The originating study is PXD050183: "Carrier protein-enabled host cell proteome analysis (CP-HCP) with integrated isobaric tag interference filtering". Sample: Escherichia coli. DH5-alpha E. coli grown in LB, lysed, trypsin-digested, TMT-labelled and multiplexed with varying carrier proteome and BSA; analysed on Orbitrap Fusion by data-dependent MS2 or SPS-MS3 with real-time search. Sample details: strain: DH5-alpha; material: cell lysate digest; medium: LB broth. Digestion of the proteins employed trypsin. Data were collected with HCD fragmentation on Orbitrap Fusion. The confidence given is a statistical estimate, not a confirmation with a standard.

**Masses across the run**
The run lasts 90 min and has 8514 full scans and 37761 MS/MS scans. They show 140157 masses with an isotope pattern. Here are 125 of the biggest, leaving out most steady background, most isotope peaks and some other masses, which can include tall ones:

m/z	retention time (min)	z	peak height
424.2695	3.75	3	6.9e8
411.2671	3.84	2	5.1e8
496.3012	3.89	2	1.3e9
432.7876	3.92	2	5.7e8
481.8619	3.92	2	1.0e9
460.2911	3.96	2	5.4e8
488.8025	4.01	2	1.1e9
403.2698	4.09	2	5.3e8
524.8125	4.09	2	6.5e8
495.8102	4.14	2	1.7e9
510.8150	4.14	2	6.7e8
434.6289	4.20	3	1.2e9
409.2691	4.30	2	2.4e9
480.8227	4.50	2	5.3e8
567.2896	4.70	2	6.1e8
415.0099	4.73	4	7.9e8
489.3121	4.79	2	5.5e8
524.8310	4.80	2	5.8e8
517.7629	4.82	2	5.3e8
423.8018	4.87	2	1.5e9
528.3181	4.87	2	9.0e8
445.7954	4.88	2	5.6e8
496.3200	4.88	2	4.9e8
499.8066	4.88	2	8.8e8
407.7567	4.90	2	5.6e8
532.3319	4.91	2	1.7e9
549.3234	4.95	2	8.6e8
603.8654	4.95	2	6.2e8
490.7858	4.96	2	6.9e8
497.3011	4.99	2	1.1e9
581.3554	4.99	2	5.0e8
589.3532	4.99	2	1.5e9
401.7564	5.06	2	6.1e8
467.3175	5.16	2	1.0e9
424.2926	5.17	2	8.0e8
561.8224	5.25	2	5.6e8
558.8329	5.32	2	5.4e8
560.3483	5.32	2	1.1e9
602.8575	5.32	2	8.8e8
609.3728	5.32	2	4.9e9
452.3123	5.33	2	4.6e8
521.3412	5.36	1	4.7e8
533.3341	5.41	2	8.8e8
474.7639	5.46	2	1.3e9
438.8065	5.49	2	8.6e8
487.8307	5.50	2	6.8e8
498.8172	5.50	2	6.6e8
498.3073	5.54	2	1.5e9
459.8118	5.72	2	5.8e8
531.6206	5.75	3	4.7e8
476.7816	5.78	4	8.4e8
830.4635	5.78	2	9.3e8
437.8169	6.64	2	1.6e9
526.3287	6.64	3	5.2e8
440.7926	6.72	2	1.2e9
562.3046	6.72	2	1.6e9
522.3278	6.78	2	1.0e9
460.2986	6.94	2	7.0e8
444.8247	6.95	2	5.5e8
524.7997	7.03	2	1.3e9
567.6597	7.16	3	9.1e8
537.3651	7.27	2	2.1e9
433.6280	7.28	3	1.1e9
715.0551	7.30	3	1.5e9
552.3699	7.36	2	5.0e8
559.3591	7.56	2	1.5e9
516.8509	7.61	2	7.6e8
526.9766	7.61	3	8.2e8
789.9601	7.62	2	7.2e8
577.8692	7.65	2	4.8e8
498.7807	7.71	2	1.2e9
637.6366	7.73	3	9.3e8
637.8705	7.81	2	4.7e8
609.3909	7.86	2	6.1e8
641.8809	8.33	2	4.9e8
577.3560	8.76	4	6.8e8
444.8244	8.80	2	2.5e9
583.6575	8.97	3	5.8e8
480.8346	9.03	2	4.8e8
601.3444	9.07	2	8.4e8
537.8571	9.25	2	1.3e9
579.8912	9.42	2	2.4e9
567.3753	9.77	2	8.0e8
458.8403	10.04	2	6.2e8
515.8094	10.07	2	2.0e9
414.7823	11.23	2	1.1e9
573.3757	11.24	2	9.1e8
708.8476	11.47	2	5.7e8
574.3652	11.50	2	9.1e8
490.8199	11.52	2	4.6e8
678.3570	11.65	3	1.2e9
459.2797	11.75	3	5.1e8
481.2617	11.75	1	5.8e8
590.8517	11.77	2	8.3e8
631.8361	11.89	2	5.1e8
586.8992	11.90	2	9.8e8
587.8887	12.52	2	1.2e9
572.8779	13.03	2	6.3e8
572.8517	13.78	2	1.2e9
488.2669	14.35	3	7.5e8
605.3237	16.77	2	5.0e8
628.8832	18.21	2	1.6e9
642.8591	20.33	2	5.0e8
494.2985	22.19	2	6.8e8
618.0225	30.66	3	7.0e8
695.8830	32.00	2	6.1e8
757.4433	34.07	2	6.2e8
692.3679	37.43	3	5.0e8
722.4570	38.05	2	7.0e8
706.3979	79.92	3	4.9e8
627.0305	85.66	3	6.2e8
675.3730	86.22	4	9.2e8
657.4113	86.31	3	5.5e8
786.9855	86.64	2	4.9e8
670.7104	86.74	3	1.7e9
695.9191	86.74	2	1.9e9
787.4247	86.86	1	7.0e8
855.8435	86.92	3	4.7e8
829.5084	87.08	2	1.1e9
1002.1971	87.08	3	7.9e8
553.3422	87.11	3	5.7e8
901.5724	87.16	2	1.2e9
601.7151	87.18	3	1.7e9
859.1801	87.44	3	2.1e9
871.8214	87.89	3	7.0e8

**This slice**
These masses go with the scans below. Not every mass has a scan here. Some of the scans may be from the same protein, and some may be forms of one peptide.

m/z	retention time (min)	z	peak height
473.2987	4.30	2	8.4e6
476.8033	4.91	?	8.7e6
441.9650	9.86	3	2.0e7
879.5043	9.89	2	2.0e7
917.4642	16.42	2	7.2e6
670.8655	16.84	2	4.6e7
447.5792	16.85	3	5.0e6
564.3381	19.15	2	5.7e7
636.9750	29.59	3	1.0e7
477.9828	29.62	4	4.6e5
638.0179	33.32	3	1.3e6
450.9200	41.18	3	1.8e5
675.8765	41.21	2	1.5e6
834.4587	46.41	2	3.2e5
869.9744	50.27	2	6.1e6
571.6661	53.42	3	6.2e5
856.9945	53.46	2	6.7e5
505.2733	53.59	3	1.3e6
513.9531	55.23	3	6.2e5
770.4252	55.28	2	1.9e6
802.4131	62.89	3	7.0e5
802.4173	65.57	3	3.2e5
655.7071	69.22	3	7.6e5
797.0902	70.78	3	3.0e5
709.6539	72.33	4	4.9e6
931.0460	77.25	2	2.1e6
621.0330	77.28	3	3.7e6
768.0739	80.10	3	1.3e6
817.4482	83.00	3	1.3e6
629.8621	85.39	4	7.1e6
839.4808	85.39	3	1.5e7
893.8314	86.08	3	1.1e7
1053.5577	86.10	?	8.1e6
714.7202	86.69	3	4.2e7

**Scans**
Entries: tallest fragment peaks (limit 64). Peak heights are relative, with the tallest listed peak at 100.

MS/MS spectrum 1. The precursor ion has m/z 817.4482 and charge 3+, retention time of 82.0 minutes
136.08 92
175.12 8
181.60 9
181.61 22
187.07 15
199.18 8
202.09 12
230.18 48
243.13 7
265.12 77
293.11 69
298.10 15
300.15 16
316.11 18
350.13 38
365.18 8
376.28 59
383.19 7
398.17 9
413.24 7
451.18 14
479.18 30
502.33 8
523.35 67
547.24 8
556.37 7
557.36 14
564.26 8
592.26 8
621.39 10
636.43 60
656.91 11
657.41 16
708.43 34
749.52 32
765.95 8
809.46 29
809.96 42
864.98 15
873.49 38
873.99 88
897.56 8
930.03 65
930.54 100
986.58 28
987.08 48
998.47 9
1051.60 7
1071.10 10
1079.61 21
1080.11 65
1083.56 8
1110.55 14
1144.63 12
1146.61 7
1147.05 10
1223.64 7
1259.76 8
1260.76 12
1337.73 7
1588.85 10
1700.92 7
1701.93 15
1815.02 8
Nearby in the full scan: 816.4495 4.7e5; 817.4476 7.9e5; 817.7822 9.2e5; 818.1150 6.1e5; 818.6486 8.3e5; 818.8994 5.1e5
Fragment annotation:
376.28	y1 +K[TMT6plex]
523.35	y2 +F
636.43	y3 +L
749.52	y4 +L
1259.76	y9
708.43	y10²⁺ +R
765.95	y11²⁺ +D
809.46	y12²⁺ +S
873.49	y13²⁺ +Q
930.03	y14²⁺ +I
986.58	y15²⁺ +I
1079.61	y17²⁺ +GE
293.11	b2 +YE
350.13	b3 +G
479.18	b4 +E
592.26	b5 +I
864.98	y13-NH3²⁺
1071.10	y17-NH3²⁺
265.12	a2
451.18	a4
564.26	a5
187.07	internal EG
243.13	internal EI
298.10	internal EGE-H2O
300.15	internal GEI
316.11	internal EGE
398.17	internal PGEN
413.24	internal GEII
136.08	Y immonium
809.96	y12²⁺ 13C
930.54	y14²⁺ 13C
987.08	y15²⁺ 13C
Putative IDs:
#1 YEGEIIQSDRPGENILLFK[TMT6plex], confident, 99%
From: Lactaldehyde dehydrogenase (aldA, P25553)

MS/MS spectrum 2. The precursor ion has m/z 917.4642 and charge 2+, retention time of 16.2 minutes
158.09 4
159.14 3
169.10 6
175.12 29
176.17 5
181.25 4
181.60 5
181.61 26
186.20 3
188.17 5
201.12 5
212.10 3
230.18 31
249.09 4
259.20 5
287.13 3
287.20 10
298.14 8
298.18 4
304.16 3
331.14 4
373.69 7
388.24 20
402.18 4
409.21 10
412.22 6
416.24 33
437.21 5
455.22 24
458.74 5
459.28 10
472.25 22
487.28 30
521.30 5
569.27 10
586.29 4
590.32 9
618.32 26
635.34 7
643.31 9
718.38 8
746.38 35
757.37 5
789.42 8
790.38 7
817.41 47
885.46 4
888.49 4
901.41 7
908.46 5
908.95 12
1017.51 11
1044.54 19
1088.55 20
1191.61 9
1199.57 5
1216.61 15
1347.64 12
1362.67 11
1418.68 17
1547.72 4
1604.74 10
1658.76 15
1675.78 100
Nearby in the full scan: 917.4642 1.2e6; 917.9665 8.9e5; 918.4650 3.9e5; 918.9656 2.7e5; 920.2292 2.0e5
Fragment annotation:
175.12	y1 +R
304.16	y2 +E
472.25	y4 +PA
586.29	y5 +N
643.31	y6 +G
790.38	y7 +F
1017.51	y9 +VQ
1088.55	y10 +A
1216.61	y11 +Q
1347.64	y12 +M
1418.68	y13 +A
1547.72	y14 +E
618.32	b4
746.38	b5 +Q
817.41	b6 +A
1044.54	b8 +VQ
1191.61	b9 +F
1362.67	b11 +GN
158.09	y1-NH3
287.13	y2-NH3
455.22	y4-NH3
569.27	y5-NH3
901.41	y8-NH3
1199.57	y11-NH3
908.46	parent-H2O²⁺
908.95	parent-NH3²⁺
169.10	internal PA
212.10	internal NP
298.14	internal PAE
331.14	internal AMQ
402.18	internal AMQA
Putative IDs:
#1 [TMT6plex]-GEAMQAVQFGNPAER, confident, 99%
From: Lactaldehyde dehydrogenase (aldA, P25553)

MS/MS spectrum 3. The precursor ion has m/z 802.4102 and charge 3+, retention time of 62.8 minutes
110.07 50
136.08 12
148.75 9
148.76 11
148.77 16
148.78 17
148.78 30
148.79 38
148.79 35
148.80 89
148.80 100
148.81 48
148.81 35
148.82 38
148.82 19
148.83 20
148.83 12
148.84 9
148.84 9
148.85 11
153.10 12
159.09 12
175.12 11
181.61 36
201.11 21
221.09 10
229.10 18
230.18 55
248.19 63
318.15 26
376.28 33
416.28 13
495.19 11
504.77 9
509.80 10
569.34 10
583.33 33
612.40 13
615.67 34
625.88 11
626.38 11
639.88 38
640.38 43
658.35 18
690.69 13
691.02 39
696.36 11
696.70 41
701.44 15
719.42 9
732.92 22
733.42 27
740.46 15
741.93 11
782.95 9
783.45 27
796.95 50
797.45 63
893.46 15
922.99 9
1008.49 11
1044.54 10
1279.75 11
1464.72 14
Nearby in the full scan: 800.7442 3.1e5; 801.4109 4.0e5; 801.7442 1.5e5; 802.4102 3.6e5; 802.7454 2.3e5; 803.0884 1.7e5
Fragment annotation:
175.12	y1 +R
893.46	y7
1008.49	y8 +D
416.28	b2 +[TMT6plex]-SV
612.40	b4 +PV
740.46	b5 +Q
110.07	H immonium
136.08	Y immonium
159.09	W immonium
Putative IDs:
#1 [TMT6plex]-SVPVQHPM[Oxidation]YIDGQFVTWR, probable, 90%
From: Lactaldehyde dehydrogenase (aldA, P25553)

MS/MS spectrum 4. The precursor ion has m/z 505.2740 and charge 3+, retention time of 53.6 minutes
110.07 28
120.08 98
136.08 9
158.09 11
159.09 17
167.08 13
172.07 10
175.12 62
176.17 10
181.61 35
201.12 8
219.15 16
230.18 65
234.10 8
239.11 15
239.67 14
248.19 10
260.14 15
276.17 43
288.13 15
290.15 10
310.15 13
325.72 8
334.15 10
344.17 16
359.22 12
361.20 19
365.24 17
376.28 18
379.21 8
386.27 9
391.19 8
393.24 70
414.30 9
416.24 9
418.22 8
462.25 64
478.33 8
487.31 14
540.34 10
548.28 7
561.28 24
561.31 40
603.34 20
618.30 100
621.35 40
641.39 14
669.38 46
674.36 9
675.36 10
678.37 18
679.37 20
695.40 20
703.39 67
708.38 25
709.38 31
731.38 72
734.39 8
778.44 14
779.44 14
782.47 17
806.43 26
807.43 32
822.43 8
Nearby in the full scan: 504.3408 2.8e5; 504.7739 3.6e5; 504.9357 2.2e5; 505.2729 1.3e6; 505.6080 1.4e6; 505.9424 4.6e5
Fragment annotation:
175.12	y1 +R
361.20	y2 +W
462.25	y3 +T
561.31	y4 +V
708.38	y5 +F
621.35	b3 +[TMT6plex]-YID
678.37	b4 +G
806.43	b5 +Q
158.09	y1-NH3
344.17	y2-NH3
120.08	F immonium
136.08	Y immonium
159.09	W immonium
Putative IDs:
#1 [TMT6plex]-YIDGQFVTWR, confident, 99%
From: Lactaldehyde dehydrogenase (aldA, P25553)

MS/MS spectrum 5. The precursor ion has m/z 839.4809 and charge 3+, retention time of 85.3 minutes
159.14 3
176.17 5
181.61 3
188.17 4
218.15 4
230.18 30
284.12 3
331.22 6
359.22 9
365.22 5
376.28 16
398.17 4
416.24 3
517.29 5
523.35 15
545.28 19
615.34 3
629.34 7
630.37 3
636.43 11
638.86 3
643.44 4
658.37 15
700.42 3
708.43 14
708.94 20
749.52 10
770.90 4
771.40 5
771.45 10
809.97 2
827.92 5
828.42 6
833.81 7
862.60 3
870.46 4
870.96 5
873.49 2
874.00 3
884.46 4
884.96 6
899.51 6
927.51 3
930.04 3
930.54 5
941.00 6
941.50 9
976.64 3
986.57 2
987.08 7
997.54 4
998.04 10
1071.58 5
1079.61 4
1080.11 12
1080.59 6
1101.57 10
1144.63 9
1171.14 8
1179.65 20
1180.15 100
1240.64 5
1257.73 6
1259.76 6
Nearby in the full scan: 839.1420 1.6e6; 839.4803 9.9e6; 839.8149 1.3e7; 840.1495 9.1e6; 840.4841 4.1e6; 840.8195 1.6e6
Relative to scan 1, this peptide measures about 66.10 Da heavier. Shared peaks include that scan's y3, y4, y9, y10²⁺, y13²⁺, y14²⁺, y15²⁺ and y17²⁺. Moved by the same mass: scan 1's b2 to 359.22 (b1 here), b3 to 416.24 (b2 here), b4 to 545.28 (b3 here), b5 to 658.37 (b4 here).
Fragment annotation:
376.28	y1 +K[TMT6plex]
523.35	y2 +F
636.43	y3 +L
749.52	y4 +L
862.60	y5 +I
976.64	y6 +N
1259.76	y9 +PGE
708.43	y10²⁺ +R
873.49	y13²⁺ +QSD
930.04	y14²⁺ +I
986.57	y15²⁺ +I
1079.61	y17²⁺ +GE
359.22	b1 +[TMT6plex]-E
416.24	b2 +G
545.28	b3 +E
658.37	b4 +I
771.45	b5 +I
899.51	b6 +Q
1101.57	b8 +SD
629.34	b9²⁺ +R
770.90	b12²⁺ +PGE
827.92	b13²⁺ +N
884.46	b14²⁺ +I
941.00	b15²⁺ +L
997.54	b16²⁺ +L
1240.64	b9-NH3
331.22	a1
517.29	a3
630.37	a4
833.81	parent-NH3³⁺
284.12	internal PGE
398.17	internal PGEN
708.94	y10²⁺ 13C
771.40	b12²⁺ 13C
828.42	b13²⁺ 13C
874.00	y13²⁺ 13C
884.96	b14²⁺ 13C
930.54	y14²⁺ 13C
941.50	b15²⁺ 13C
Putative IDs:
#1 [TMT6plex]-EGEIIQSDRPGENILLFK[TMT6plex], confident, 99%
From: Lactaldehyde dehydrogenase (aldA, P25553)

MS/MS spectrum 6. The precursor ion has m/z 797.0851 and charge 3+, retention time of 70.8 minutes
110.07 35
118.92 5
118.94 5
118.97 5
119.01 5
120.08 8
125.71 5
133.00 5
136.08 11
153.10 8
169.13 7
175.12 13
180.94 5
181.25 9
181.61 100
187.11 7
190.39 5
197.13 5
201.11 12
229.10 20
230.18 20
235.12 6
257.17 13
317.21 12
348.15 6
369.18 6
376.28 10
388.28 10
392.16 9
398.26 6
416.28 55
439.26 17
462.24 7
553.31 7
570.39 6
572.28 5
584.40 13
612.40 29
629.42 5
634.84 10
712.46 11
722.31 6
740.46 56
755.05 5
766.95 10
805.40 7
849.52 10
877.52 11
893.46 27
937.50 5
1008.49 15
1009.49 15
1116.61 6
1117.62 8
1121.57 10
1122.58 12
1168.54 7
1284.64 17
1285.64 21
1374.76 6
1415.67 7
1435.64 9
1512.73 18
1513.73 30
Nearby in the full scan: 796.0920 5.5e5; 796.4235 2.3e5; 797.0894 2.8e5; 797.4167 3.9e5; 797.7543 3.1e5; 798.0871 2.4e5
Compared with scan 3, this peptide measures about 15.98 Da lighter. The peaks in common include scan 3's b2, b4, b5, y1, y7 and y8.
Fragment annotation:
175.12	y1 +R
462.24	y3 +TW
893.46	y7
1008.49	y8 +D
1121.57	y9 +I
1284.64	y10 +Y
1415.67	y11 +M
1512.73	y12 +P
317.21	b1 +[TMT6plex]-S
416.28	b2 +V
612.40	b4 +PV
740.46	b5 +Q
877.52	b6 +H
439.26	b6²⁺
553.31	b8²⁺ +PM
634.84	b9²⁺ +Y
398.26	b2-H2O
388.28	a2
712.46	a5
849.52	a6
169.13	internal VP-CO
197.13	internal VP
201.11	internal PM-CO
229.10	internal PM
235.12	internal HP
392.16	internal PMY
110.07	H immonium
120.08	F immonium
136.08	Y immonium
1009.49	y8 13C
1122.58	y9 13C
1285.64	y10 13C
1513.73	y12 13C
Putative IDs:
#1 [TMT6plex]-SVPVQHPMYIDGQFVTWR, confident, 99%
From: Lactaldehyde dehydrogenase (aldA, P25553)

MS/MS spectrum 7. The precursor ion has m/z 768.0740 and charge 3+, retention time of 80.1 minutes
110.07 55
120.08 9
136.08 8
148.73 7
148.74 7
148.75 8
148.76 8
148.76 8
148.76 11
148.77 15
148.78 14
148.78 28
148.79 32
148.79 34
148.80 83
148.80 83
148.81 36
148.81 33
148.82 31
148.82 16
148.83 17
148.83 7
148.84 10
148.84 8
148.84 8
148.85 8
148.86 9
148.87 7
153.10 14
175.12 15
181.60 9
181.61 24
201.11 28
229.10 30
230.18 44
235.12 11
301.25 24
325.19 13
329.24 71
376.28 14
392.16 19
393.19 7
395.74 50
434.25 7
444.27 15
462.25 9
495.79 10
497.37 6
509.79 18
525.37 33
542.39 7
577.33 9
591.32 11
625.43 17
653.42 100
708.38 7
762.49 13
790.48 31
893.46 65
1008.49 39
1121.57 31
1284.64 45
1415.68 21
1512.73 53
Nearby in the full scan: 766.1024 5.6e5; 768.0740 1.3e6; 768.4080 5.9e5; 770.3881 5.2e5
Relative to scan 6, this peptide measures about 87.03 Da lighter. Recurring here: scan 6's y1, y3, y7, y8, y9, y10, y11 and y12. Moved by the same mass, divided by the ion's charge: that scan's b2 to 329.24 (b1 here), b4 to 525.37 (b3 here), b5 to 653.42 (b4 here), b6 to 790.48 (b5 here), b6²⁺ to 395.74 (b5²⁺ here).
Fragment annotation:
175.12	y1 +R
462.25	y3 +TW
708.38	y5 +FV
893.46	y7 +GQ
1008.49	y8 +D
1121.57	y9 +I
1284.64	y10 +Y
1415.68	y11 +M
1512.73	y12 +P
329.24	b1 +[TMT6plex]-V
525.37	b3 +PV
653.42	b4 +Q
790.48	b5 +H
395.74	b5²⁺
444.27	b6²⁺ +P
509.79	b7²⁺ +M
591.32	b8²⁺ +Y
301.25	a1
497.37	a3
762.49	a5
201.11	internal PM-CO
229.10	internal PM
235.12	internal HP
325.19	internal PVQ
392.16	internal PMY
110.07	H immonium
120.08	F immonium
136.08	Y immonium
Putative IDs:
#1 [TMT6plex]-VPVQHPMYIDGQFVTWR, confident, 99%
From: Lactaldehyde dehydrogenase (aldA, P25553)

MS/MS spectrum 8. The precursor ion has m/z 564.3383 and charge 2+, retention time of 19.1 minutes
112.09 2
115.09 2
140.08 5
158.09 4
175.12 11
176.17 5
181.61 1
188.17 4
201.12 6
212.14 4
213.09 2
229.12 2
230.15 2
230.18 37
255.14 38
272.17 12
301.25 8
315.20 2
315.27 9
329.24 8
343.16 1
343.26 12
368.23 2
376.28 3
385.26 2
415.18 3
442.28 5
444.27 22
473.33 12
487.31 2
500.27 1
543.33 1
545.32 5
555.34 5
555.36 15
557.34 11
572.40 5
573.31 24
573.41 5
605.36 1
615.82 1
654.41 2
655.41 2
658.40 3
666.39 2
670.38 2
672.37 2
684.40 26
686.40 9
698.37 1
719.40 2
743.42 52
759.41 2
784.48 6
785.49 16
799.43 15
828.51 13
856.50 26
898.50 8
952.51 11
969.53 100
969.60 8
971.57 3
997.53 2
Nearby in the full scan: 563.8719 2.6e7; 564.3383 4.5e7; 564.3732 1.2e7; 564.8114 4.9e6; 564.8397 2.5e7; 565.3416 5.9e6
Fragment annotation:
175.12	y1 +R
272.17	y2 +P
385.26	y3 +L
442.28	y4 +G
555.36	y5 +I
684.40	y6 +E
799.43	y7 +D
573.31	b3 +[TMT6plex]-VDE
686.40	b4 +I
743.42	b5 +G
856.50	b6 +L
158.09	y1-NH3
255.14	y2-NH3
368.23	y3-NH3
666.39	y6-H2O
545.32	a3
828.51	a6
555.34	parent-H2O²⁺
415.18	internal DEIG
112.09	R-NH3 immonium
Putative IDs:
#1 [TMT6plex]-VDEIGLPR, confident, 99%
From: Lactaldehyde dehydrogenase (aldA, P25553)

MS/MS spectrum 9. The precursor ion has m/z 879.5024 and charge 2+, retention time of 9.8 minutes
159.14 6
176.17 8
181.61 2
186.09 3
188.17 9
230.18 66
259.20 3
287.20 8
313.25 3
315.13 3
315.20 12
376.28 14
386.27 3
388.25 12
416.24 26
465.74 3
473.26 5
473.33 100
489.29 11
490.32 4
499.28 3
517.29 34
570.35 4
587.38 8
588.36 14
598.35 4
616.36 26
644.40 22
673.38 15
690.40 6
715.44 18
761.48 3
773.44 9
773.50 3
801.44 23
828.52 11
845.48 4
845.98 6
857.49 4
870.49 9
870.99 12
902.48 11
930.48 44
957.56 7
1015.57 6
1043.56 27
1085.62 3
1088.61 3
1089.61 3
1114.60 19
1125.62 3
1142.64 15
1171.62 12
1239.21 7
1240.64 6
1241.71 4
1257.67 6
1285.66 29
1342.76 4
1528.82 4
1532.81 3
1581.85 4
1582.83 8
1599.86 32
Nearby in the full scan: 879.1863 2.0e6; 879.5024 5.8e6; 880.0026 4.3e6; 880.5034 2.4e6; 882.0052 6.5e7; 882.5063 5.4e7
Fragment annotation:
376.28	y1 +K[TMT6plex]
473.33	y2 +P
587.38	y3 +N
644.40	y4 +G
715.44	y5 +A
828.52	y6 +L
957.56	y7 +E
1085.62	y8 +Q
1142.64	y9 +G
1241.71	y10 +V
1342.76	y11 +T
287.20	b1 +[TMT6plex]-G
416.24	b2 +E
517.29	b3 +T
616.36	b4 +V
673.38	b5 +G
801.44	b6 +Q
930.48	b7 +E
1043.56	b8 +L
1114.60	b9 +A
1171.62	b10 +G
1285.66	b11 +N
570.35	y3-NH3
1125.62	y9-NH3
499.28	b3-H2O
598.35	b4-H2O
259.20	a1
388.25	a2
489.29	a3
588.36	a4
773.44	a6
902.48	a7
1015.57	a8
1257.67	a11
870.49	parent-H2O²⁺
870.99	parent-NH3²⁺
186.09	internal GQ
315.13	internal GQE
Putative IDs:
#1 [TMT6plex]-GETVGQELAGNPK[TMT6plex], confident, 99%
From: Lactaldehyde dehydrogenase (aldA, P25553)

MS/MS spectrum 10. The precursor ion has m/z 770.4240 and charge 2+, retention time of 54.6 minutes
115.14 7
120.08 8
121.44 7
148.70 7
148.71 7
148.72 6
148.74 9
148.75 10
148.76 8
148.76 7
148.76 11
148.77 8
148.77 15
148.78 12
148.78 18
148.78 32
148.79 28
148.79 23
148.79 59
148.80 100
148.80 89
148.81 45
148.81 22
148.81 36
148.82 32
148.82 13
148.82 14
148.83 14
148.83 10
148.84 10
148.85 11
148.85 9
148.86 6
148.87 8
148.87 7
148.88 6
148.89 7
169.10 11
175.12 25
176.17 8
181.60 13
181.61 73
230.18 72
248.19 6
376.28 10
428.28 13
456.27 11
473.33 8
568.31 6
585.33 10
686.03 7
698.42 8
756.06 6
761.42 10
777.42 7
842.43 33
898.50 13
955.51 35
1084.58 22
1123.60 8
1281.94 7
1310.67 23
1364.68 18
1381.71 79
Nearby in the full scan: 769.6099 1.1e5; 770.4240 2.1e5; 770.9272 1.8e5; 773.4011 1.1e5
Fragment annotation:
175.12	y1 +R
585.33	y5
698.42	y6 +L
898.50	y8 +EA
1084.58	y9 +W
456.27	b2 +[TMT6plex]-PE
842.43	b5 +WEA
955.51	b6 +L
1123.60	b8 +PA
568.31	y5-NH3
428.28	a2
761.42	parent-H2O²⁺
Putative IDs:
#1 [TMT6plex]-PEWEALPAIER, confident, 99%
From: Lactaldehyde dehydrogenase (aldA, P25553)

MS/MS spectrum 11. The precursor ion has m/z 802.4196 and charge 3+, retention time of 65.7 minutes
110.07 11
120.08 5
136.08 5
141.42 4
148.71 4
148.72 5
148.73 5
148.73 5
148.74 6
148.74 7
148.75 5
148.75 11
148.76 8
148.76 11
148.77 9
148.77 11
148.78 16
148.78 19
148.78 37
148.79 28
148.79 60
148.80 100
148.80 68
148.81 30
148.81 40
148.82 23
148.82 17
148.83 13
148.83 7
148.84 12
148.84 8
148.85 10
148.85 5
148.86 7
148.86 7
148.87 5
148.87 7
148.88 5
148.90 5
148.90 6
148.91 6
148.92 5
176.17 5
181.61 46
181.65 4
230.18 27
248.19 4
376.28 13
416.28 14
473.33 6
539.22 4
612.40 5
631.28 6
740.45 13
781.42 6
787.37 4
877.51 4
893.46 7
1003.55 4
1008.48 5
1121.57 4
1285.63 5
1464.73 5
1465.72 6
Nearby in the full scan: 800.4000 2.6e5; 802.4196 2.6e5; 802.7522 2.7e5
Same precursor as scan 3, but 3 min later. The peaks in common include scan 3's b2, b4, b5, y7 and y8.
Fragment annotation:
893.46	y7
1008.48	y8 +D
1121.57	y9 +I
416.28	b2 +[TMT6plex]-SV
612.40	b4 +PV
740.45	b5 +Q
877.51	b6 +H
1464.73	y12-CH4SO
110.07	H immonium
120.08	F immonium
136.08	Y immonium
1465.72	y12-CH4SO 13C
Putative IDs:
#1 [TMT6plex]-SVPVQHPM[Oxidation]YIDGQFVTWR, probable, 90%
From: Lactaldehyde dehydrogenase (aldA, P25553)

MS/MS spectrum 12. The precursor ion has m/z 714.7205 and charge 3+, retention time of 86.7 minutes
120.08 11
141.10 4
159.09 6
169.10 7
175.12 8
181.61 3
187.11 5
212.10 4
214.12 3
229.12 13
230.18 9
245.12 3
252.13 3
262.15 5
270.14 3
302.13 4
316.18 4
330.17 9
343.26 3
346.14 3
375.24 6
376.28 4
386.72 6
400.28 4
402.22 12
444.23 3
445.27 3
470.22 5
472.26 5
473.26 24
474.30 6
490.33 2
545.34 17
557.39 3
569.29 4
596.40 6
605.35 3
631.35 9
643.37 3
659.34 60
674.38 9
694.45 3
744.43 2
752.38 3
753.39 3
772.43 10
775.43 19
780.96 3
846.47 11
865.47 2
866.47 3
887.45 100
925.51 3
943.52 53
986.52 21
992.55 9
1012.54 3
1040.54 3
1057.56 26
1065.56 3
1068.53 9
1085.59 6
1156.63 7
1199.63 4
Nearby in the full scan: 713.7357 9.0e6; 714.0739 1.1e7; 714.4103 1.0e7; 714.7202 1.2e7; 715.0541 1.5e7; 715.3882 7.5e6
Fragment annotation:
175.12	y1 +R
262.15	y2 +S
375.24	y3 +I
474.30	y4 +V
545.34	y5 +A
674.38	y6 +E
775.43	y7 +T
846.47	y8 +A
943.52	y9 +P
472.26	y9²⁺
1057.56	y10 +N
1156.63	y11 +V
659.34	b4
772.43	b5 +I
887.45	b6 +D
986.52	b7 +V
1085.59	b8 +V
1199.63	b9 +N
245.12	y2-NH3
925.51	y9-H2O
1040.54	y10-NH3
141.10	internal PA-CO
169.10	internal PA
212.10	internal NP
214.12	internal VN
229.12	internal ID
252.13	internal PAT-H2O
270.14	internal PAT
302.13	internal ATE
470.22	internal PATEA
569.29	internal PATEAV
159.09	W immonium
Putative IDs:
#1 [TMT6plex]-GDAWIDVVNPATEAVISR, confident, 99%
From: Lactaldehyde dehydrogenase (aldA, P25553)

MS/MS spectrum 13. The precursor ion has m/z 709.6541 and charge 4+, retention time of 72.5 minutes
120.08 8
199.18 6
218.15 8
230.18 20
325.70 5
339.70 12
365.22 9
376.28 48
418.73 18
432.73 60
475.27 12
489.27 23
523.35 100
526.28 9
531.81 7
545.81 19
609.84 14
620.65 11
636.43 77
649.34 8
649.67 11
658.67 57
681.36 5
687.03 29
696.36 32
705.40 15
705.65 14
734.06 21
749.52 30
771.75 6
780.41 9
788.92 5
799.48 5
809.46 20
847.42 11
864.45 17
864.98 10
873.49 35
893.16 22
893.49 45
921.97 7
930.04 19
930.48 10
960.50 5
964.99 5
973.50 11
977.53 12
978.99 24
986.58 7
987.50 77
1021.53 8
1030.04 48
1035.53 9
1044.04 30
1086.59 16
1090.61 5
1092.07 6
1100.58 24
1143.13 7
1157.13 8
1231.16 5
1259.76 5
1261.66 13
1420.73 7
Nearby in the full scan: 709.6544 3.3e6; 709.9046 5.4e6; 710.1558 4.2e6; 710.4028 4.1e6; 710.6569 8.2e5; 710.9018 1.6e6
Against scan 5, the neutral mass is about 319.17 Da heavier. Recurring here: scan 5's y2, y3, y4, y9, y13²⁺, y14²⁺ and y15²⁺. Shifted by that mass, divided by the ion's charge: that scan's b3 to 864.45 (b5 here), b4 to 977.53 (b6 here), b5 to 1090.61 (b7 here), b8 to 1420.73 (b10 here), b9²⁺ to 788.92 (b11²⁺ here).
Fragment annotation:
523.35	y2 +FK[TMT6plex]
636.43	y3 +L
749.52	y4 +L
1259.76	y9
809.46	y12²⁺ +SDR
873.49	y13²⁺ +Q
930.04	y14²⁺ +I
986.58	y15²⁺ +I
339.70	b3²⁺ +[TMT6plex]-RYE
864.45	b5 +GE
432.73	b5²⁺
977.53	b6 +I
489.27	b6²⁺
1090.61	b7 +I
545.81	b7²⁺
609.84	b8²⁺ +Q
1420.73	b10 +SD
788.92	b11²⁺ +R
526.28	b11³⁺
930.48	b14²⁺ +PGE
620.65	b14³⁺
987.50	b15²⁺ +N
658.67	b15³⁺
1044.04	b16²⁺ +I
696.36	b16³⁺
1100.58	b17²⁺ +L
734.06	b17³⁺
1157.13	b18²⁺ +L
771.75	b18³⁺
864.98	y13-NH3²⁺
847.42	b5-NH3
960.50	b6-NH3
780.41	b11-NH3²⁺
921.97	b14-NH3²⁺
978.99	b15-NH3²⁺
1035.53	b16-NH3²⁺
1092.07	b17-NH3²⁺
705.40	parent-NH3⁴⁺
120.08	F immonium
705.65	parent-NH3⁴⁺ 13C
Putative IDs:
#1 [TMT6plex]-RYEGEIIQSDRPGENILLFK[TMT6plex], confident, 99%
From: Lactaldehyde dehydrogenase (aldA, P25553)

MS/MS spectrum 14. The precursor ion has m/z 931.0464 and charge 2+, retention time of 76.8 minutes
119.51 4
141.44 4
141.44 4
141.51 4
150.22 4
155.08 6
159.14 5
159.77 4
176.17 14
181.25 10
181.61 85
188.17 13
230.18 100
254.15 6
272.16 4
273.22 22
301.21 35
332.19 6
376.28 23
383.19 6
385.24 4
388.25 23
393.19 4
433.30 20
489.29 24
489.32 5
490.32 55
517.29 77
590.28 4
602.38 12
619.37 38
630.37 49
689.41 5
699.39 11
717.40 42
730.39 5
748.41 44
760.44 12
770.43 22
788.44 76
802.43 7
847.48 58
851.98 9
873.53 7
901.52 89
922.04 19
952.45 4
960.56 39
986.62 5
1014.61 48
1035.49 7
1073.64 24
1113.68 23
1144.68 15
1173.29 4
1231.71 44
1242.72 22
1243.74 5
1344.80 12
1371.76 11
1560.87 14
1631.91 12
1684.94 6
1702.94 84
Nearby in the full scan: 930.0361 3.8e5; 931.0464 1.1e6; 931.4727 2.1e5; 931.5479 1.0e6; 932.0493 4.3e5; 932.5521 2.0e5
Fragment annotation:
376.28	y1 +K[TMT6plex]
433.30	y2 +G
490.32	y3 +G
619.37	y4 +E
748.41	y5 +E
847.48	y6 +V
960.56	y7 +I
1073.64	y8 +L
1144.68	y9 +A
1231.71	y10 +S
1344.80	y11 +I
1560.87	y13 +SE
301.21	b1 +[TMT6plex]-A
388.25	b2 +S
517.29	b3 +E
630.37	b4 +I
717.40	b5 +S
788.44	b6 +A
901.52	b7 +L
1014.61	b8 +I
1113.68	b9 +V
1242.72	b10 +E
1371.76	b11 +E
730.39	y5-H2O
699.39	b5-H2O
770.43	b6-H2O
273.22	a1
489.29	a3
602.38	a4
689.41	a5
760.44	a6
873.53	a7
986.62	a8
922.04	parent-H2O²⁺
254.15	internal ISA-H2O
272.16	internal ISA
Putative IDs:
#1 [TMT6plex]-ASEISALIVEEGGK[TMT6plex], confident, 99%
From: Lactaldehyde dehydrogenase (aldA, P25553)

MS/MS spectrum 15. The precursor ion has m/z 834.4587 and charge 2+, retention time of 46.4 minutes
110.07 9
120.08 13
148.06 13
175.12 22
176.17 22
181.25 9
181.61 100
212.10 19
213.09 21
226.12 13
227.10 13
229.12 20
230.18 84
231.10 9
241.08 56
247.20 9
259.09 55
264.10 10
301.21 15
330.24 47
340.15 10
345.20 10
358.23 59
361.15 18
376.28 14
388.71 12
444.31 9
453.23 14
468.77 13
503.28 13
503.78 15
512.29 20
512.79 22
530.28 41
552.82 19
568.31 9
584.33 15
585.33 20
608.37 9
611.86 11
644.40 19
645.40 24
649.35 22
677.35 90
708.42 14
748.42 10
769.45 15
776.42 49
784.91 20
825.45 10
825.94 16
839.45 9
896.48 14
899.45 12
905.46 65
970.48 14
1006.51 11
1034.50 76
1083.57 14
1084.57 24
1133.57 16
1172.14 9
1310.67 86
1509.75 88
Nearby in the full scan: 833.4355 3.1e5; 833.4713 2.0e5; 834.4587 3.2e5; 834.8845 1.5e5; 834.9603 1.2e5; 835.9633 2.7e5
Relative to scan 10, the neutral mass is about 128.07 Da heavier. Shared peaks include that scan's y1, y5 and y9. Shifted by that mass: scan 10's b2 to 584.33 (b3 here), b5 to 970.48 (b6 here), b6 to 1083.57 (b7 here).
Fragment annotation:
175.12	y1 +R
585.33	y5
769.45	y7 +AL
1084.57	y9 +WE
1310.67	y11 +PE
358.23	b1 +[TMT6plex]-Q
584.33	b3 +PE
899.45	b5 +WE
970.48	b6 +A
1083.57	b7 +L
568.31	y5-NH3
330.24	a1
825.45	parent-H2O²⁺
825.94	parent-NH3²⁺
Putative IDs:
#1 [TMT6plex]-QPEWEALPAIER, confident, 99%
From: Lactaldehyde dehydrogenase (aldA, P25553)

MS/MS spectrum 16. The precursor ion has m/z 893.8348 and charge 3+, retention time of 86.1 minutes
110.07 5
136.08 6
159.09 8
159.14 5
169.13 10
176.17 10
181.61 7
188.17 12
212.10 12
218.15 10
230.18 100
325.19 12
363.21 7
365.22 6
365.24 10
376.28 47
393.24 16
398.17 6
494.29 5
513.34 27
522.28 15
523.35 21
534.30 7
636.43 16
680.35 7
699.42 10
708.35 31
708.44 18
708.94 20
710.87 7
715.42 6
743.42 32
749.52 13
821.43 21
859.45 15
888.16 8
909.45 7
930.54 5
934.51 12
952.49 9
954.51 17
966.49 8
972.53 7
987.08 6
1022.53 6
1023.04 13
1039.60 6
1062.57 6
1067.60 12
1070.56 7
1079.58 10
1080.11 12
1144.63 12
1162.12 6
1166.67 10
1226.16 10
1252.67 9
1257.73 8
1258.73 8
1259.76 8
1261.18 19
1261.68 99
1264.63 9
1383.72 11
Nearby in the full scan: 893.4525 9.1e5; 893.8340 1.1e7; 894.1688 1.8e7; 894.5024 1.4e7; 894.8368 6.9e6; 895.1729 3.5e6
Compared with scan 1, the neutral mass is about 229.16 Da heavier. Recurring here: scan 1's y1, y2, y3, y4, y9 and y10²⁺. Moved by the same mass: that scan's b2 to 522.28, b4 to 708.35, b5 to 821.43.
Fragment annotation:
376.28	y1 +K[TMT6plex]
523.35	y2 +F
636.43	y3 +L
749.52	y4 +L
1259.76	y9
708.44	y10²⁺ +R
393.24	b1 +[TMT6plex]-Y
522.28	b2 +E
708.35	b4 +GE
821.43	b5 +I
934.51	b6 +I
1062.57	b7 +Q
1264.63	b9 +SD
710.87	b10²⁺ +R
909.45	b14²⁺
1022.53	b16²⁺ +IL
699.42	y10-H2O²⁺
1070.56	b17-NH3²⁺
365.24	a1
494.29	a2
680.35	a4
888.16	parent-NH3³⁺
398.17	internal PGEN
136.08	Y immonium
708.94	y10²⁺ 13C
1023.04	b16²⁺ 13C
Putative IDs:
#1 [TMT6plex]-YEGEIIQSDRPGENILLFK[TMT6plex], confident, 99%
From: Lactaldehyde dehydrogenase (aldA, P25553)

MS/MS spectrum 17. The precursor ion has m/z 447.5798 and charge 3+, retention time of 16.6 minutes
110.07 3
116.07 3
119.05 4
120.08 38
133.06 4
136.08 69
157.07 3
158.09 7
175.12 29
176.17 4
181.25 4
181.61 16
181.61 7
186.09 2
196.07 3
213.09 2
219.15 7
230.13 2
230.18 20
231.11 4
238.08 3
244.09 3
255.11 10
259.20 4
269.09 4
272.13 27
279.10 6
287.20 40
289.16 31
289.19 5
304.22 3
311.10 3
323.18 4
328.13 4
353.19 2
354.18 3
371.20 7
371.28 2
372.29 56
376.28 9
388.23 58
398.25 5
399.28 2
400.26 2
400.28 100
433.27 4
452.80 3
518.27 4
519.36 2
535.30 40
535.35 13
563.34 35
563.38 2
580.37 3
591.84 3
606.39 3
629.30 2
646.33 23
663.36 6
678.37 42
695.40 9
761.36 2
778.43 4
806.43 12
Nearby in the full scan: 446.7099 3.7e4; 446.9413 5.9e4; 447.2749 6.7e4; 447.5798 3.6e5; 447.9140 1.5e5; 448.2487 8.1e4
Fragment annotation:
175.12	y1 +R
289.16	y2 +N
388.23	y3 +V
535.30	y4 +F
663.36	y5 +Q
563.34	b3 +[TMT6plex]-GIY
678.37	b4 +D
806.43	b5 +Q
158.09	y1-NH3
272.13	y2-NH3
371.20	y3-NH3
518.27	y4-NH3
646.33	y5-NH3
761.36	y6-NH3
535.35	a3
244.09	internal DQ
279.10	internal YD
120.08	F immonium
136.08	Y immonium
Putative IDs:
#1 [TMT6plex]-GIYDQFVNR, confident, 99%
From: Lactaldehyde dehydrogenase (aldA, P25553)

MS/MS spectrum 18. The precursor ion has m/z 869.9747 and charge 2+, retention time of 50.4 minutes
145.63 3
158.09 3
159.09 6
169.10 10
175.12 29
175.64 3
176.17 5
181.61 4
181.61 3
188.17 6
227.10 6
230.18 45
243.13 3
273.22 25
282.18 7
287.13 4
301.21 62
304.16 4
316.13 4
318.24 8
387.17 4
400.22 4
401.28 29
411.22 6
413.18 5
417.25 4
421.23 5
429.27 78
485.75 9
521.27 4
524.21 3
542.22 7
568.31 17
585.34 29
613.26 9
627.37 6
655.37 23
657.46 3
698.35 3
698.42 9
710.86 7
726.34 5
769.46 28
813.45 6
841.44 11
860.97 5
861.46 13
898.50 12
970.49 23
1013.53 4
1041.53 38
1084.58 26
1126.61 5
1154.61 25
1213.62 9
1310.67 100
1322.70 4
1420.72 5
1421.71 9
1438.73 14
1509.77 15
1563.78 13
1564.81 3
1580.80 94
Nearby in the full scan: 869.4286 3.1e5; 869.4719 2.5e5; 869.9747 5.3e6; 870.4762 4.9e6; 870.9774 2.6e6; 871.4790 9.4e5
Against scan 15, this peptide measures about 71.03 Da heavier. The peaks in common include that scan's y1, y5, y7, y9 and y11. Moved by the same mass: that scan's b3 to 655.37 (b4 here), b5 to 970.49 (b6 here), b6 to 1041.53 (b7 here), b7 to 1154.61 (b8 here).
Fragment annotation:
175.12	y1 +R
304.16	y2 +E
417.25	y3 +I
585.34	y5 +PA
698.42	y6 +L
769.46	y7 +A
898.50	y8 +E
1084.58	y9 +W
1213.62	y10 +E
1310.67	y11 +P
1438.73	y12 +Q
655.37	b4
841.44	b5 +W
970.49	b6 +E
1041.53	b7 +A
1154.61	b8 +L
1322.70	b10 +PA
1564.81	b12 +IE
158.09	y1-NH3
287.13	y2-NH3
400.22	y3-NH3
568.31	y5-NH3
1420.72	y12-H2O
1421.71	y12-NH3
710.86	y12-H2O²⁺
1013.53	a7
1126.61	a8
860.97	parent-H2O²⁺
861.46	parent-NH3²⁺
169.10	internal PA
227.10	internal PE
243.13	internal IE
282.18	internal ALP
316.13	internal EW
387.17	internal WEA
411.22	internal EALP
413.18	internal PEW
542.22	internal PEWE
613.26	internal PEWEA
726.34	internal PEWEAL
159.09	W immonium
Putative IDs:
#1 [TMT6plex]-AQPEWEALPAIER, confident, 99%
From: Lactaldehyde dehydrogenase (aldA, P25553)

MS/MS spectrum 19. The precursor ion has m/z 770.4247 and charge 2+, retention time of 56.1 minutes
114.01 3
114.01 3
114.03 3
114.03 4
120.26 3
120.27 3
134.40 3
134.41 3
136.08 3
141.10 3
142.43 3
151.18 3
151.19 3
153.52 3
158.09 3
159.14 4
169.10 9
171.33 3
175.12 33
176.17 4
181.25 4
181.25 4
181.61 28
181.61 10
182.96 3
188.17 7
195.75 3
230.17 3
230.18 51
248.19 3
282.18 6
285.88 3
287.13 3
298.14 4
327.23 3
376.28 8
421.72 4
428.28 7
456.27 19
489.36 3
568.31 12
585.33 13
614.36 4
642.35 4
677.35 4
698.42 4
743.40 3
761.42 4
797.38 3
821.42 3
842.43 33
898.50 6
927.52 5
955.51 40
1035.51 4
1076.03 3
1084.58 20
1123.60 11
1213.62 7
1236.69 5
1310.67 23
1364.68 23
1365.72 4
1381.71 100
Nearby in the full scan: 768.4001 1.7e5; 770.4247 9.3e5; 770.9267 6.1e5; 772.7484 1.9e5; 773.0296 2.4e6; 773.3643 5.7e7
Same precursor as scan 10, but 2 min later. The peaks in common include that scan's b5, b6, b8, y1, y5, y6, y8 and y9.
Fragment annotation:
175.12	y1 +R
585.33	y5
698.42	y6 +L
898.50	y8 +EA
1084.58	y9 +W
1213.62	y10 +E
327.23	b1 +[TMT6plex]-P
456.27	b2 +E
642.35	b3 +W
842.43	b5 +EA
955.51	b6 +L
1123.60	b8 +PA
1236.69	b9 +I
1365.72	b10 +E
158.09	y1-NH3
287.13	y2-NH3
568.31	y5-NH3
428.28	a2
614.36	a3
927.52	a6
761.42	parent-H2O²⁺
282.18	internal ALP
230.17	whole tag
Putative IDs:
#1 [TMT6plex]-PEWEALPAIER, confident, 99%
From: Lactaldehyde dehydrogenase (aldA, P25553)

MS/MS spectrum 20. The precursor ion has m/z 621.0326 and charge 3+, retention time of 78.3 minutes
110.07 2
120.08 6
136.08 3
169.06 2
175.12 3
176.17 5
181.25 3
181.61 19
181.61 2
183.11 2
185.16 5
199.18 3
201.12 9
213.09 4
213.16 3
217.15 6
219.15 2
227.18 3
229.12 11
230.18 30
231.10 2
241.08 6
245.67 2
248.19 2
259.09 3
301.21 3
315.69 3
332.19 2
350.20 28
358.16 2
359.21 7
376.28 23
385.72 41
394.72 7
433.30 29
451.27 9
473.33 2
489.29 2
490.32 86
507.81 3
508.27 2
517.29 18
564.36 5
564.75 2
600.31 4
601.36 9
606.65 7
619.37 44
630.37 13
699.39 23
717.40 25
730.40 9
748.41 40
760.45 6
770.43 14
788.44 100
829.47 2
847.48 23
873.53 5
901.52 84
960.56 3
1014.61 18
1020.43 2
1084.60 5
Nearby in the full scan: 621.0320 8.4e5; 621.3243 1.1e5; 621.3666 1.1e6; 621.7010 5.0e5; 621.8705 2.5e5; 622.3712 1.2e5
Same neutral mass as scan 14, in a different charge state, but 2 min later. Recurring here: that scan's b8, y1, y2, y3, y4, y5, y6 and y7.
Fragment annotation:
376.28	y1 +K[TMT6plex]
433.30	y2 +G
217.15	y2²⁺
490.32	y3 +G
245.67	y3²⁺
619.37	y4 +E
748.41	y5 +E
847.48	y6 +V
960.56	y7 +I
301.21	b1 +[TMT6plex]-A
517.29	b3 +SE
630.37	b4 +I
717.40	b5 +S
788.44	b6 +A
901.52	b7 +L
1014.61	b8 +I
601.36	y4-H2O
730.40	y5-H2O
829.47	y6-H2O
699.39	b5-H2O
770.43	b6-H2O
489.29	a3
760.45	a6
873.53	a7
227.18	internal LI
Putative IDs:
#1 [TMT6plex]-ASEISALIVEEGGK[TMT6plex], confident, 99%
From: Lactaldehyde dehydrogenase (aldA, P25553)

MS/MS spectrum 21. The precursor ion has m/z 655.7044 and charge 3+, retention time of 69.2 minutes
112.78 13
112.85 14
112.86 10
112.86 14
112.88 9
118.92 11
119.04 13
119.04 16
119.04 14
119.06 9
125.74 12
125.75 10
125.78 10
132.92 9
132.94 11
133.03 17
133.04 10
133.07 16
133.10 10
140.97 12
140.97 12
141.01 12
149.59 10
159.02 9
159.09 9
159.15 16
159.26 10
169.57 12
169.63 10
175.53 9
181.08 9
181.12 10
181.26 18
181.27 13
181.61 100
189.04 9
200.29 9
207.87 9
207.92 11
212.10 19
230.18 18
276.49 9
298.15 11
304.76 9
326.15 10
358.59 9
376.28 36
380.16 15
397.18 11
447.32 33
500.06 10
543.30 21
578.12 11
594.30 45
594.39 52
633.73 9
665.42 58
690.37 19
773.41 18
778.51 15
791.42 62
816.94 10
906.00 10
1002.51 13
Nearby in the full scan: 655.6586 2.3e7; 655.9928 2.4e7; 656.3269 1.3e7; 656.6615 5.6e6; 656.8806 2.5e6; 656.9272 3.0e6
Fragment annotation:
376.28	y1 +K[TMT6plex]
447.32	y2 +A
594.39	y3 +F
665.42	y4 +A
778.51	y5 +I
543.30	b3 +[TMT6plex]-PSE
690.37	b4 +F
791.42	b5 +T
1002.51	b7 +PN
773.41	b5-H2O
326.15	internal PNN
Putative IDs:
#1 [TMT6plex]-PSEFTPNNAIAFAK[TMT6plex], confident, 99%
From: Lactaldehyde dehydrogenase (aldA, P25553)

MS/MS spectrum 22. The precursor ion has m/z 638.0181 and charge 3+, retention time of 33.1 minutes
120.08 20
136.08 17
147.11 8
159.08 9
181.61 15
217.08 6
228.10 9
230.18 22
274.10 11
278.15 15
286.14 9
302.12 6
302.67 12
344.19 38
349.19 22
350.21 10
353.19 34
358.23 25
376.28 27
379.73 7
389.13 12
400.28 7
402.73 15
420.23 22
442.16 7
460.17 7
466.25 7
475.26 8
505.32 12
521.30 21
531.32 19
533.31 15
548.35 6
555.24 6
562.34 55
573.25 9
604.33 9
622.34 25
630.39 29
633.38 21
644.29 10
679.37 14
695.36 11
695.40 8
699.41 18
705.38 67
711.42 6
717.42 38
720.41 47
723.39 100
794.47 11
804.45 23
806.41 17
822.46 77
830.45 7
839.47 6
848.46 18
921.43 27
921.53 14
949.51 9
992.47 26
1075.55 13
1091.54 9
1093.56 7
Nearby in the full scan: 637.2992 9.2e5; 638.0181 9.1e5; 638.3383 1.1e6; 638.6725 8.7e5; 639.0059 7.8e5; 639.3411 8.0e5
Fragment annotation:
376.28	y1 +K[TMT6plex]
505.32	y2 +E
562.34	y3 +G
633.38	y4 +A
720.41	y5 +S
400.28	b2 +[TMT6plex]-VA
531.32	b3 +M
630.39	b4 +V
717.42	b5 +S
848.46	b6 +M
949.51	b7 +T
1093.56	b9 +GS
699.41	b5-H2O
830.45	b6-H2O
1075.55	b9-H2O
Putative IDs:
#1 [TMT6plex]-VAMVSMTGSVSAGEK[TMT6plex], confident, 99%
From: Lactaldehyde dehydrogenase (aldA, P25553)

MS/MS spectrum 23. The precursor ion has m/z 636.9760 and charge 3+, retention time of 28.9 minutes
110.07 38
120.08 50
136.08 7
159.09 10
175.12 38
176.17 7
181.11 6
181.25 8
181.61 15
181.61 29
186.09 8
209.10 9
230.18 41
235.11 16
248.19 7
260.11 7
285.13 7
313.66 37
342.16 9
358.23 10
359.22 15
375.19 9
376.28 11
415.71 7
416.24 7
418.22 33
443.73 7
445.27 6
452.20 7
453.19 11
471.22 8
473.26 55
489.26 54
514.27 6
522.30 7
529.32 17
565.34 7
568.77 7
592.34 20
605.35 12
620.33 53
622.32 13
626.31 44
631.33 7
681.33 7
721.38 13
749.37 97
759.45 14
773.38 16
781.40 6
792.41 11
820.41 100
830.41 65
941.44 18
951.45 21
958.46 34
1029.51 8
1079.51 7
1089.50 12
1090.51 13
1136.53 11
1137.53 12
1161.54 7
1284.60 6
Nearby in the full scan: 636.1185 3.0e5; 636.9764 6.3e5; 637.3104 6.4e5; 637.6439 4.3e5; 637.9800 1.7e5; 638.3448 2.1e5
Fragment annotation:
175.12	y1 +R
418.22	y3 +GW
489.26	y4 +A
626.31	y5 +H
313.66	y5²⁺
773.38	y6 +F
830.41	y7 +G
415.71	y7²⁺
958.46	y8 +Q
1089.50	y9 +M
473.26	b2 +[TMT6plex]-EN
620.33	b3 +F
749.37	b4 +E
820.41	b5 +A
951.45	b6 +M
1079.51	b7 +Q
1136.53	b8 +G
941.44	y8-NH3
471.22	y8-NH3²⁺
592.34	a3
792.41	a5
181.11	internal HA-CO
186.09	internal QG
209.10	internal HA
260.11	internal MQ
285.13	internal FH
342.16	internal GFH
452.20	internal HAGW
110.07	H immonium
120.08	F immonium
159.09	W immonium
1090.51	y9 13C
1137.53	b8 13C
Putative IDs:
#1 [TMT6plex]-ENFEAMQGFHAGWR, confident, 99%
From: Lactaldehyde dehydrogenase (aldA, P25553)

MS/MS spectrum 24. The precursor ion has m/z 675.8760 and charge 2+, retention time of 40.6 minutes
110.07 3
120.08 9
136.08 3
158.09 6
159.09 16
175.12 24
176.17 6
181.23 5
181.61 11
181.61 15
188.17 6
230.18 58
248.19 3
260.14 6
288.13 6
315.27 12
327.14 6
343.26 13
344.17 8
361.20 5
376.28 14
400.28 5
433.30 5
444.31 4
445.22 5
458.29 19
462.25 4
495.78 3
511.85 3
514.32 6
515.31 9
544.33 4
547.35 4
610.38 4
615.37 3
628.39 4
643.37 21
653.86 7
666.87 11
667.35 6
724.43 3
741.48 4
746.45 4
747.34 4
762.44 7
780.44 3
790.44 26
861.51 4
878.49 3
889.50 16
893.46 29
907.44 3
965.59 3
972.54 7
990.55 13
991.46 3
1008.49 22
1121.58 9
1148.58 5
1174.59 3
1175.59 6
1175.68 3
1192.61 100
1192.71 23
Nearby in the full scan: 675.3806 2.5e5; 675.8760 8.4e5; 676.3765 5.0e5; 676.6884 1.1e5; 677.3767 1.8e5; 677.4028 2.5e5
Against scan 4, the neutral mass is about 163.06 Da lighter. The peaks in common include scan 4's y1, y2 and y3. Moved by the same mass: scan 4's b3 to 458.29 (b2 here), b4 to 515.31 (b3 here), b5 to 643.37 (b4 here).
Fragment annotation:
175.12	y1 +R
361.20	y2 +W
462.25	y3 +T
893.46	y7
1008.49	y8 +D
343.26	b1 +[TMT6plex]-I
458.29	b2 +D
515.31	b3 +G
643.37	b4 +Q
790.44	b5 +F
889.50	b6 +V
990.55	b7 +T
158.09	y1-NH3
344.17	y2-NH3
445.22	y3-NH3
991.46	y8-NH3
972.54	b7-H2O
315.27	a1
615.37	a4
762.44	a5
861.51	a6
666.87	parent-H2O²⁺
667.35	parent-NH3²⁺
260.14	internal TW-CO
288.13	internal TW
120.08	F immonium
159.09	W immonium
Putative IDs:
#1 [TMT6plex]-IDGQFVTWR, confident, 99%
From: Lactaldehyde dehydrogenase (aldA, P25553)

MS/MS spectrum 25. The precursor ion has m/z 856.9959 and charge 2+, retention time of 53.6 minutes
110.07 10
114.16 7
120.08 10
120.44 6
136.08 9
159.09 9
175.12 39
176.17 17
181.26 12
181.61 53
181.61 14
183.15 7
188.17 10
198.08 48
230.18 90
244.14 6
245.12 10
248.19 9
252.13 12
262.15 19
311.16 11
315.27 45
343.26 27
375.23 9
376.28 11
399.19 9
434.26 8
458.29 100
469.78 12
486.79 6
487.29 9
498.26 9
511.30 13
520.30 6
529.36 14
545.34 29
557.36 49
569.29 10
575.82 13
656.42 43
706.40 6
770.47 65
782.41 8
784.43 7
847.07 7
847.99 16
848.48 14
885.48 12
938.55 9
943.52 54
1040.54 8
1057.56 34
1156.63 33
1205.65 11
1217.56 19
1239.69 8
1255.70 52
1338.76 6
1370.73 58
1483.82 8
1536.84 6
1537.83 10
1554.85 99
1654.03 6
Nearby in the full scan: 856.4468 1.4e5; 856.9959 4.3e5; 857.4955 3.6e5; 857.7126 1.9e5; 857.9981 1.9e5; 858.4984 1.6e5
Against scan 12, the neutral mass is about 429.16 Da lighter. Shared peaks include that scan's y1, y2, y3, y5, y9, y10 and y11. Shifted by that mass: scan 12's b5 to 343.26 (b1 here), b6 to 458.29 (b2 here), b7 to 557.36 (b3 here), b8 to 656.42 (b4 here), b9 to 770.47 (b5 here).
Fragment annotation:
175.12	y1 +R
262.15	y2 +S
375.23	y3 +I
545.34	y5 +AV
943.52	y9
1057.56	y10 +N
1156.63	y11 +V
1255.70	y12 +V
1370.73	y13 +D
343.26	b1 +[TMT6plex]-I
458.29	b2 +D
557.36	b3 +V
656.42	b4 +V
770.47	b5 +N
938.55	b7 +PA
1239.69	b10 +TEA
1338.76	b11 +V
244.14	y2-H2O
245.12	y2-NH3
1040.54	y10-NH3
315.27	a1
529.36	a3
847.99	parent-H2O²⁺
848.48	parent-NH3²⁺
399.19	internal PATE
569.29	internal PATEAV
Putative IDs:
#1 [TMT6plex]-IDVVNPATEAVISR, confident, 99%
From: Lactaldehyde dehydrogenase (aldA, P25553)

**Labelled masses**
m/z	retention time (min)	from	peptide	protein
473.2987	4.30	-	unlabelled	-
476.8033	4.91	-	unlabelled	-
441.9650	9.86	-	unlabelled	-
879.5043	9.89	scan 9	[TMT6plex]-GETVGQELAGNPK[TMT6plex]	aldA
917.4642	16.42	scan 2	[TMT6plex]-GEAMQAVQFGNPAER	aldA
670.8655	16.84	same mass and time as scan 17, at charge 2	[TMT6plex]-GIYDQFVNR	aldA
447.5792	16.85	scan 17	[TMT6plex]-GIYDQFVNR	aldA
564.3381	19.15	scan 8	[TMT6plex]-VDEIGLPR	aldA
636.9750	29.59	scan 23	[TMT6plex]-ENFEAMQGFHAGWR	aldA
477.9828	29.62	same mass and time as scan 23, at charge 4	[TMT6plex]-ENFEAMQGFHAGWR	aldA
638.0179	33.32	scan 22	[TMT6plex]-VAMVSMTGSVSAGEK[TMT6plex]	aldA
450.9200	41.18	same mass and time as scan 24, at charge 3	[TMT6plex]-IDGQFVTWR	aldA
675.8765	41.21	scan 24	[TMT6plex]-IDGQFVTWR	aldA
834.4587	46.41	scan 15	[TMT6plex]-QPEWEALPAIER	aldA
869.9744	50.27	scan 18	[TMT6plex]-AQPEWEALPAIER	aldA
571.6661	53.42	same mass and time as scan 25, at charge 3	[TMT6plex]-IDVVNPATEAVISR	aldA
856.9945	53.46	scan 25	[TMT6plex]-IDVVNPATEAVISR	aldA
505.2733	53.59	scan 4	[TMT6plex]-YIDGQFVTWR	aldA
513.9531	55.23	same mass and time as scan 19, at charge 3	[TMT6plex]-PEWEALPAIER	aldA
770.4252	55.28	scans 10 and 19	[TMT6plex]-PEWEALPAIER	aldA
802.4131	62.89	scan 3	[TMT6plex]-SVPVQHPM[Oxidation]YIDGQFVTWR	aldA
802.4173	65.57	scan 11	[TMT6plex]-SVPVQHPM[Oxidation]YIDGQFVTWR	aldA
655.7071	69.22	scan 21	[TMT6plex]-PSEFTPNNAIAFAK[TMT6plex]	aldA
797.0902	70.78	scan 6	[TMT6plex]-SVPVQHPMYIDGQFVTWR	aldA
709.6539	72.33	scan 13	[TMT6plex]-RYEGEIIQSDRPGENILLFK[TMT6plex]	aldA
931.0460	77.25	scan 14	[TMT6plex]-ASEISALIVEEGGK[TMT6plex]	aldA
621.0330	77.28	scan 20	[TMT6plex]-ASEISALIVEEGGK[TMT6plex]	aldA
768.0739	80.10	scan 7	[TMT6plex]-VPVQHPMYIDGQFVTWR	aldA
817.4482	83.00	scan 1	YEGEIIQSDRPGENILLFK[TMT6plex]	aldA
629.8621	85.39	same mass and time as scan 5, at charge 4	[TMT6plex]-EGEIIQSDRPGENILLFK[TMT6plex]	aldA
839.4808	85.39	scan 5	[TMT6plex]-EGEIIQSDRPGENILLFK[TMT6plex]	aldA
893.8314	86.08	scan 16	[TMT6plex]-YEGEIIQSDRPGENILLFK[TMT6plex]	aldA
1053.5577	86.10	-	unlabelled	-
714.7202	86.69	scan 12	[TMT6plex]-GDAWIDVVNPATEAVISR	aldA

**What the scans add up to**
- Scans 1, 2, 3, 4, 5, 6, 7, 8, 9, 10, 11, 12, 13, 14, 15, 16, 17, 18, 19, 20, 21, 22, 23, 24 and 25: 20 peptides of Lactaldehyde dehydrogenase (aldA, P25553). These scans cover residues 2-37, 56-68, 83-96, 121-140, 177-190, 192-199, 209-236, 296-304, 306-320 and 440-453 of its 479 residues.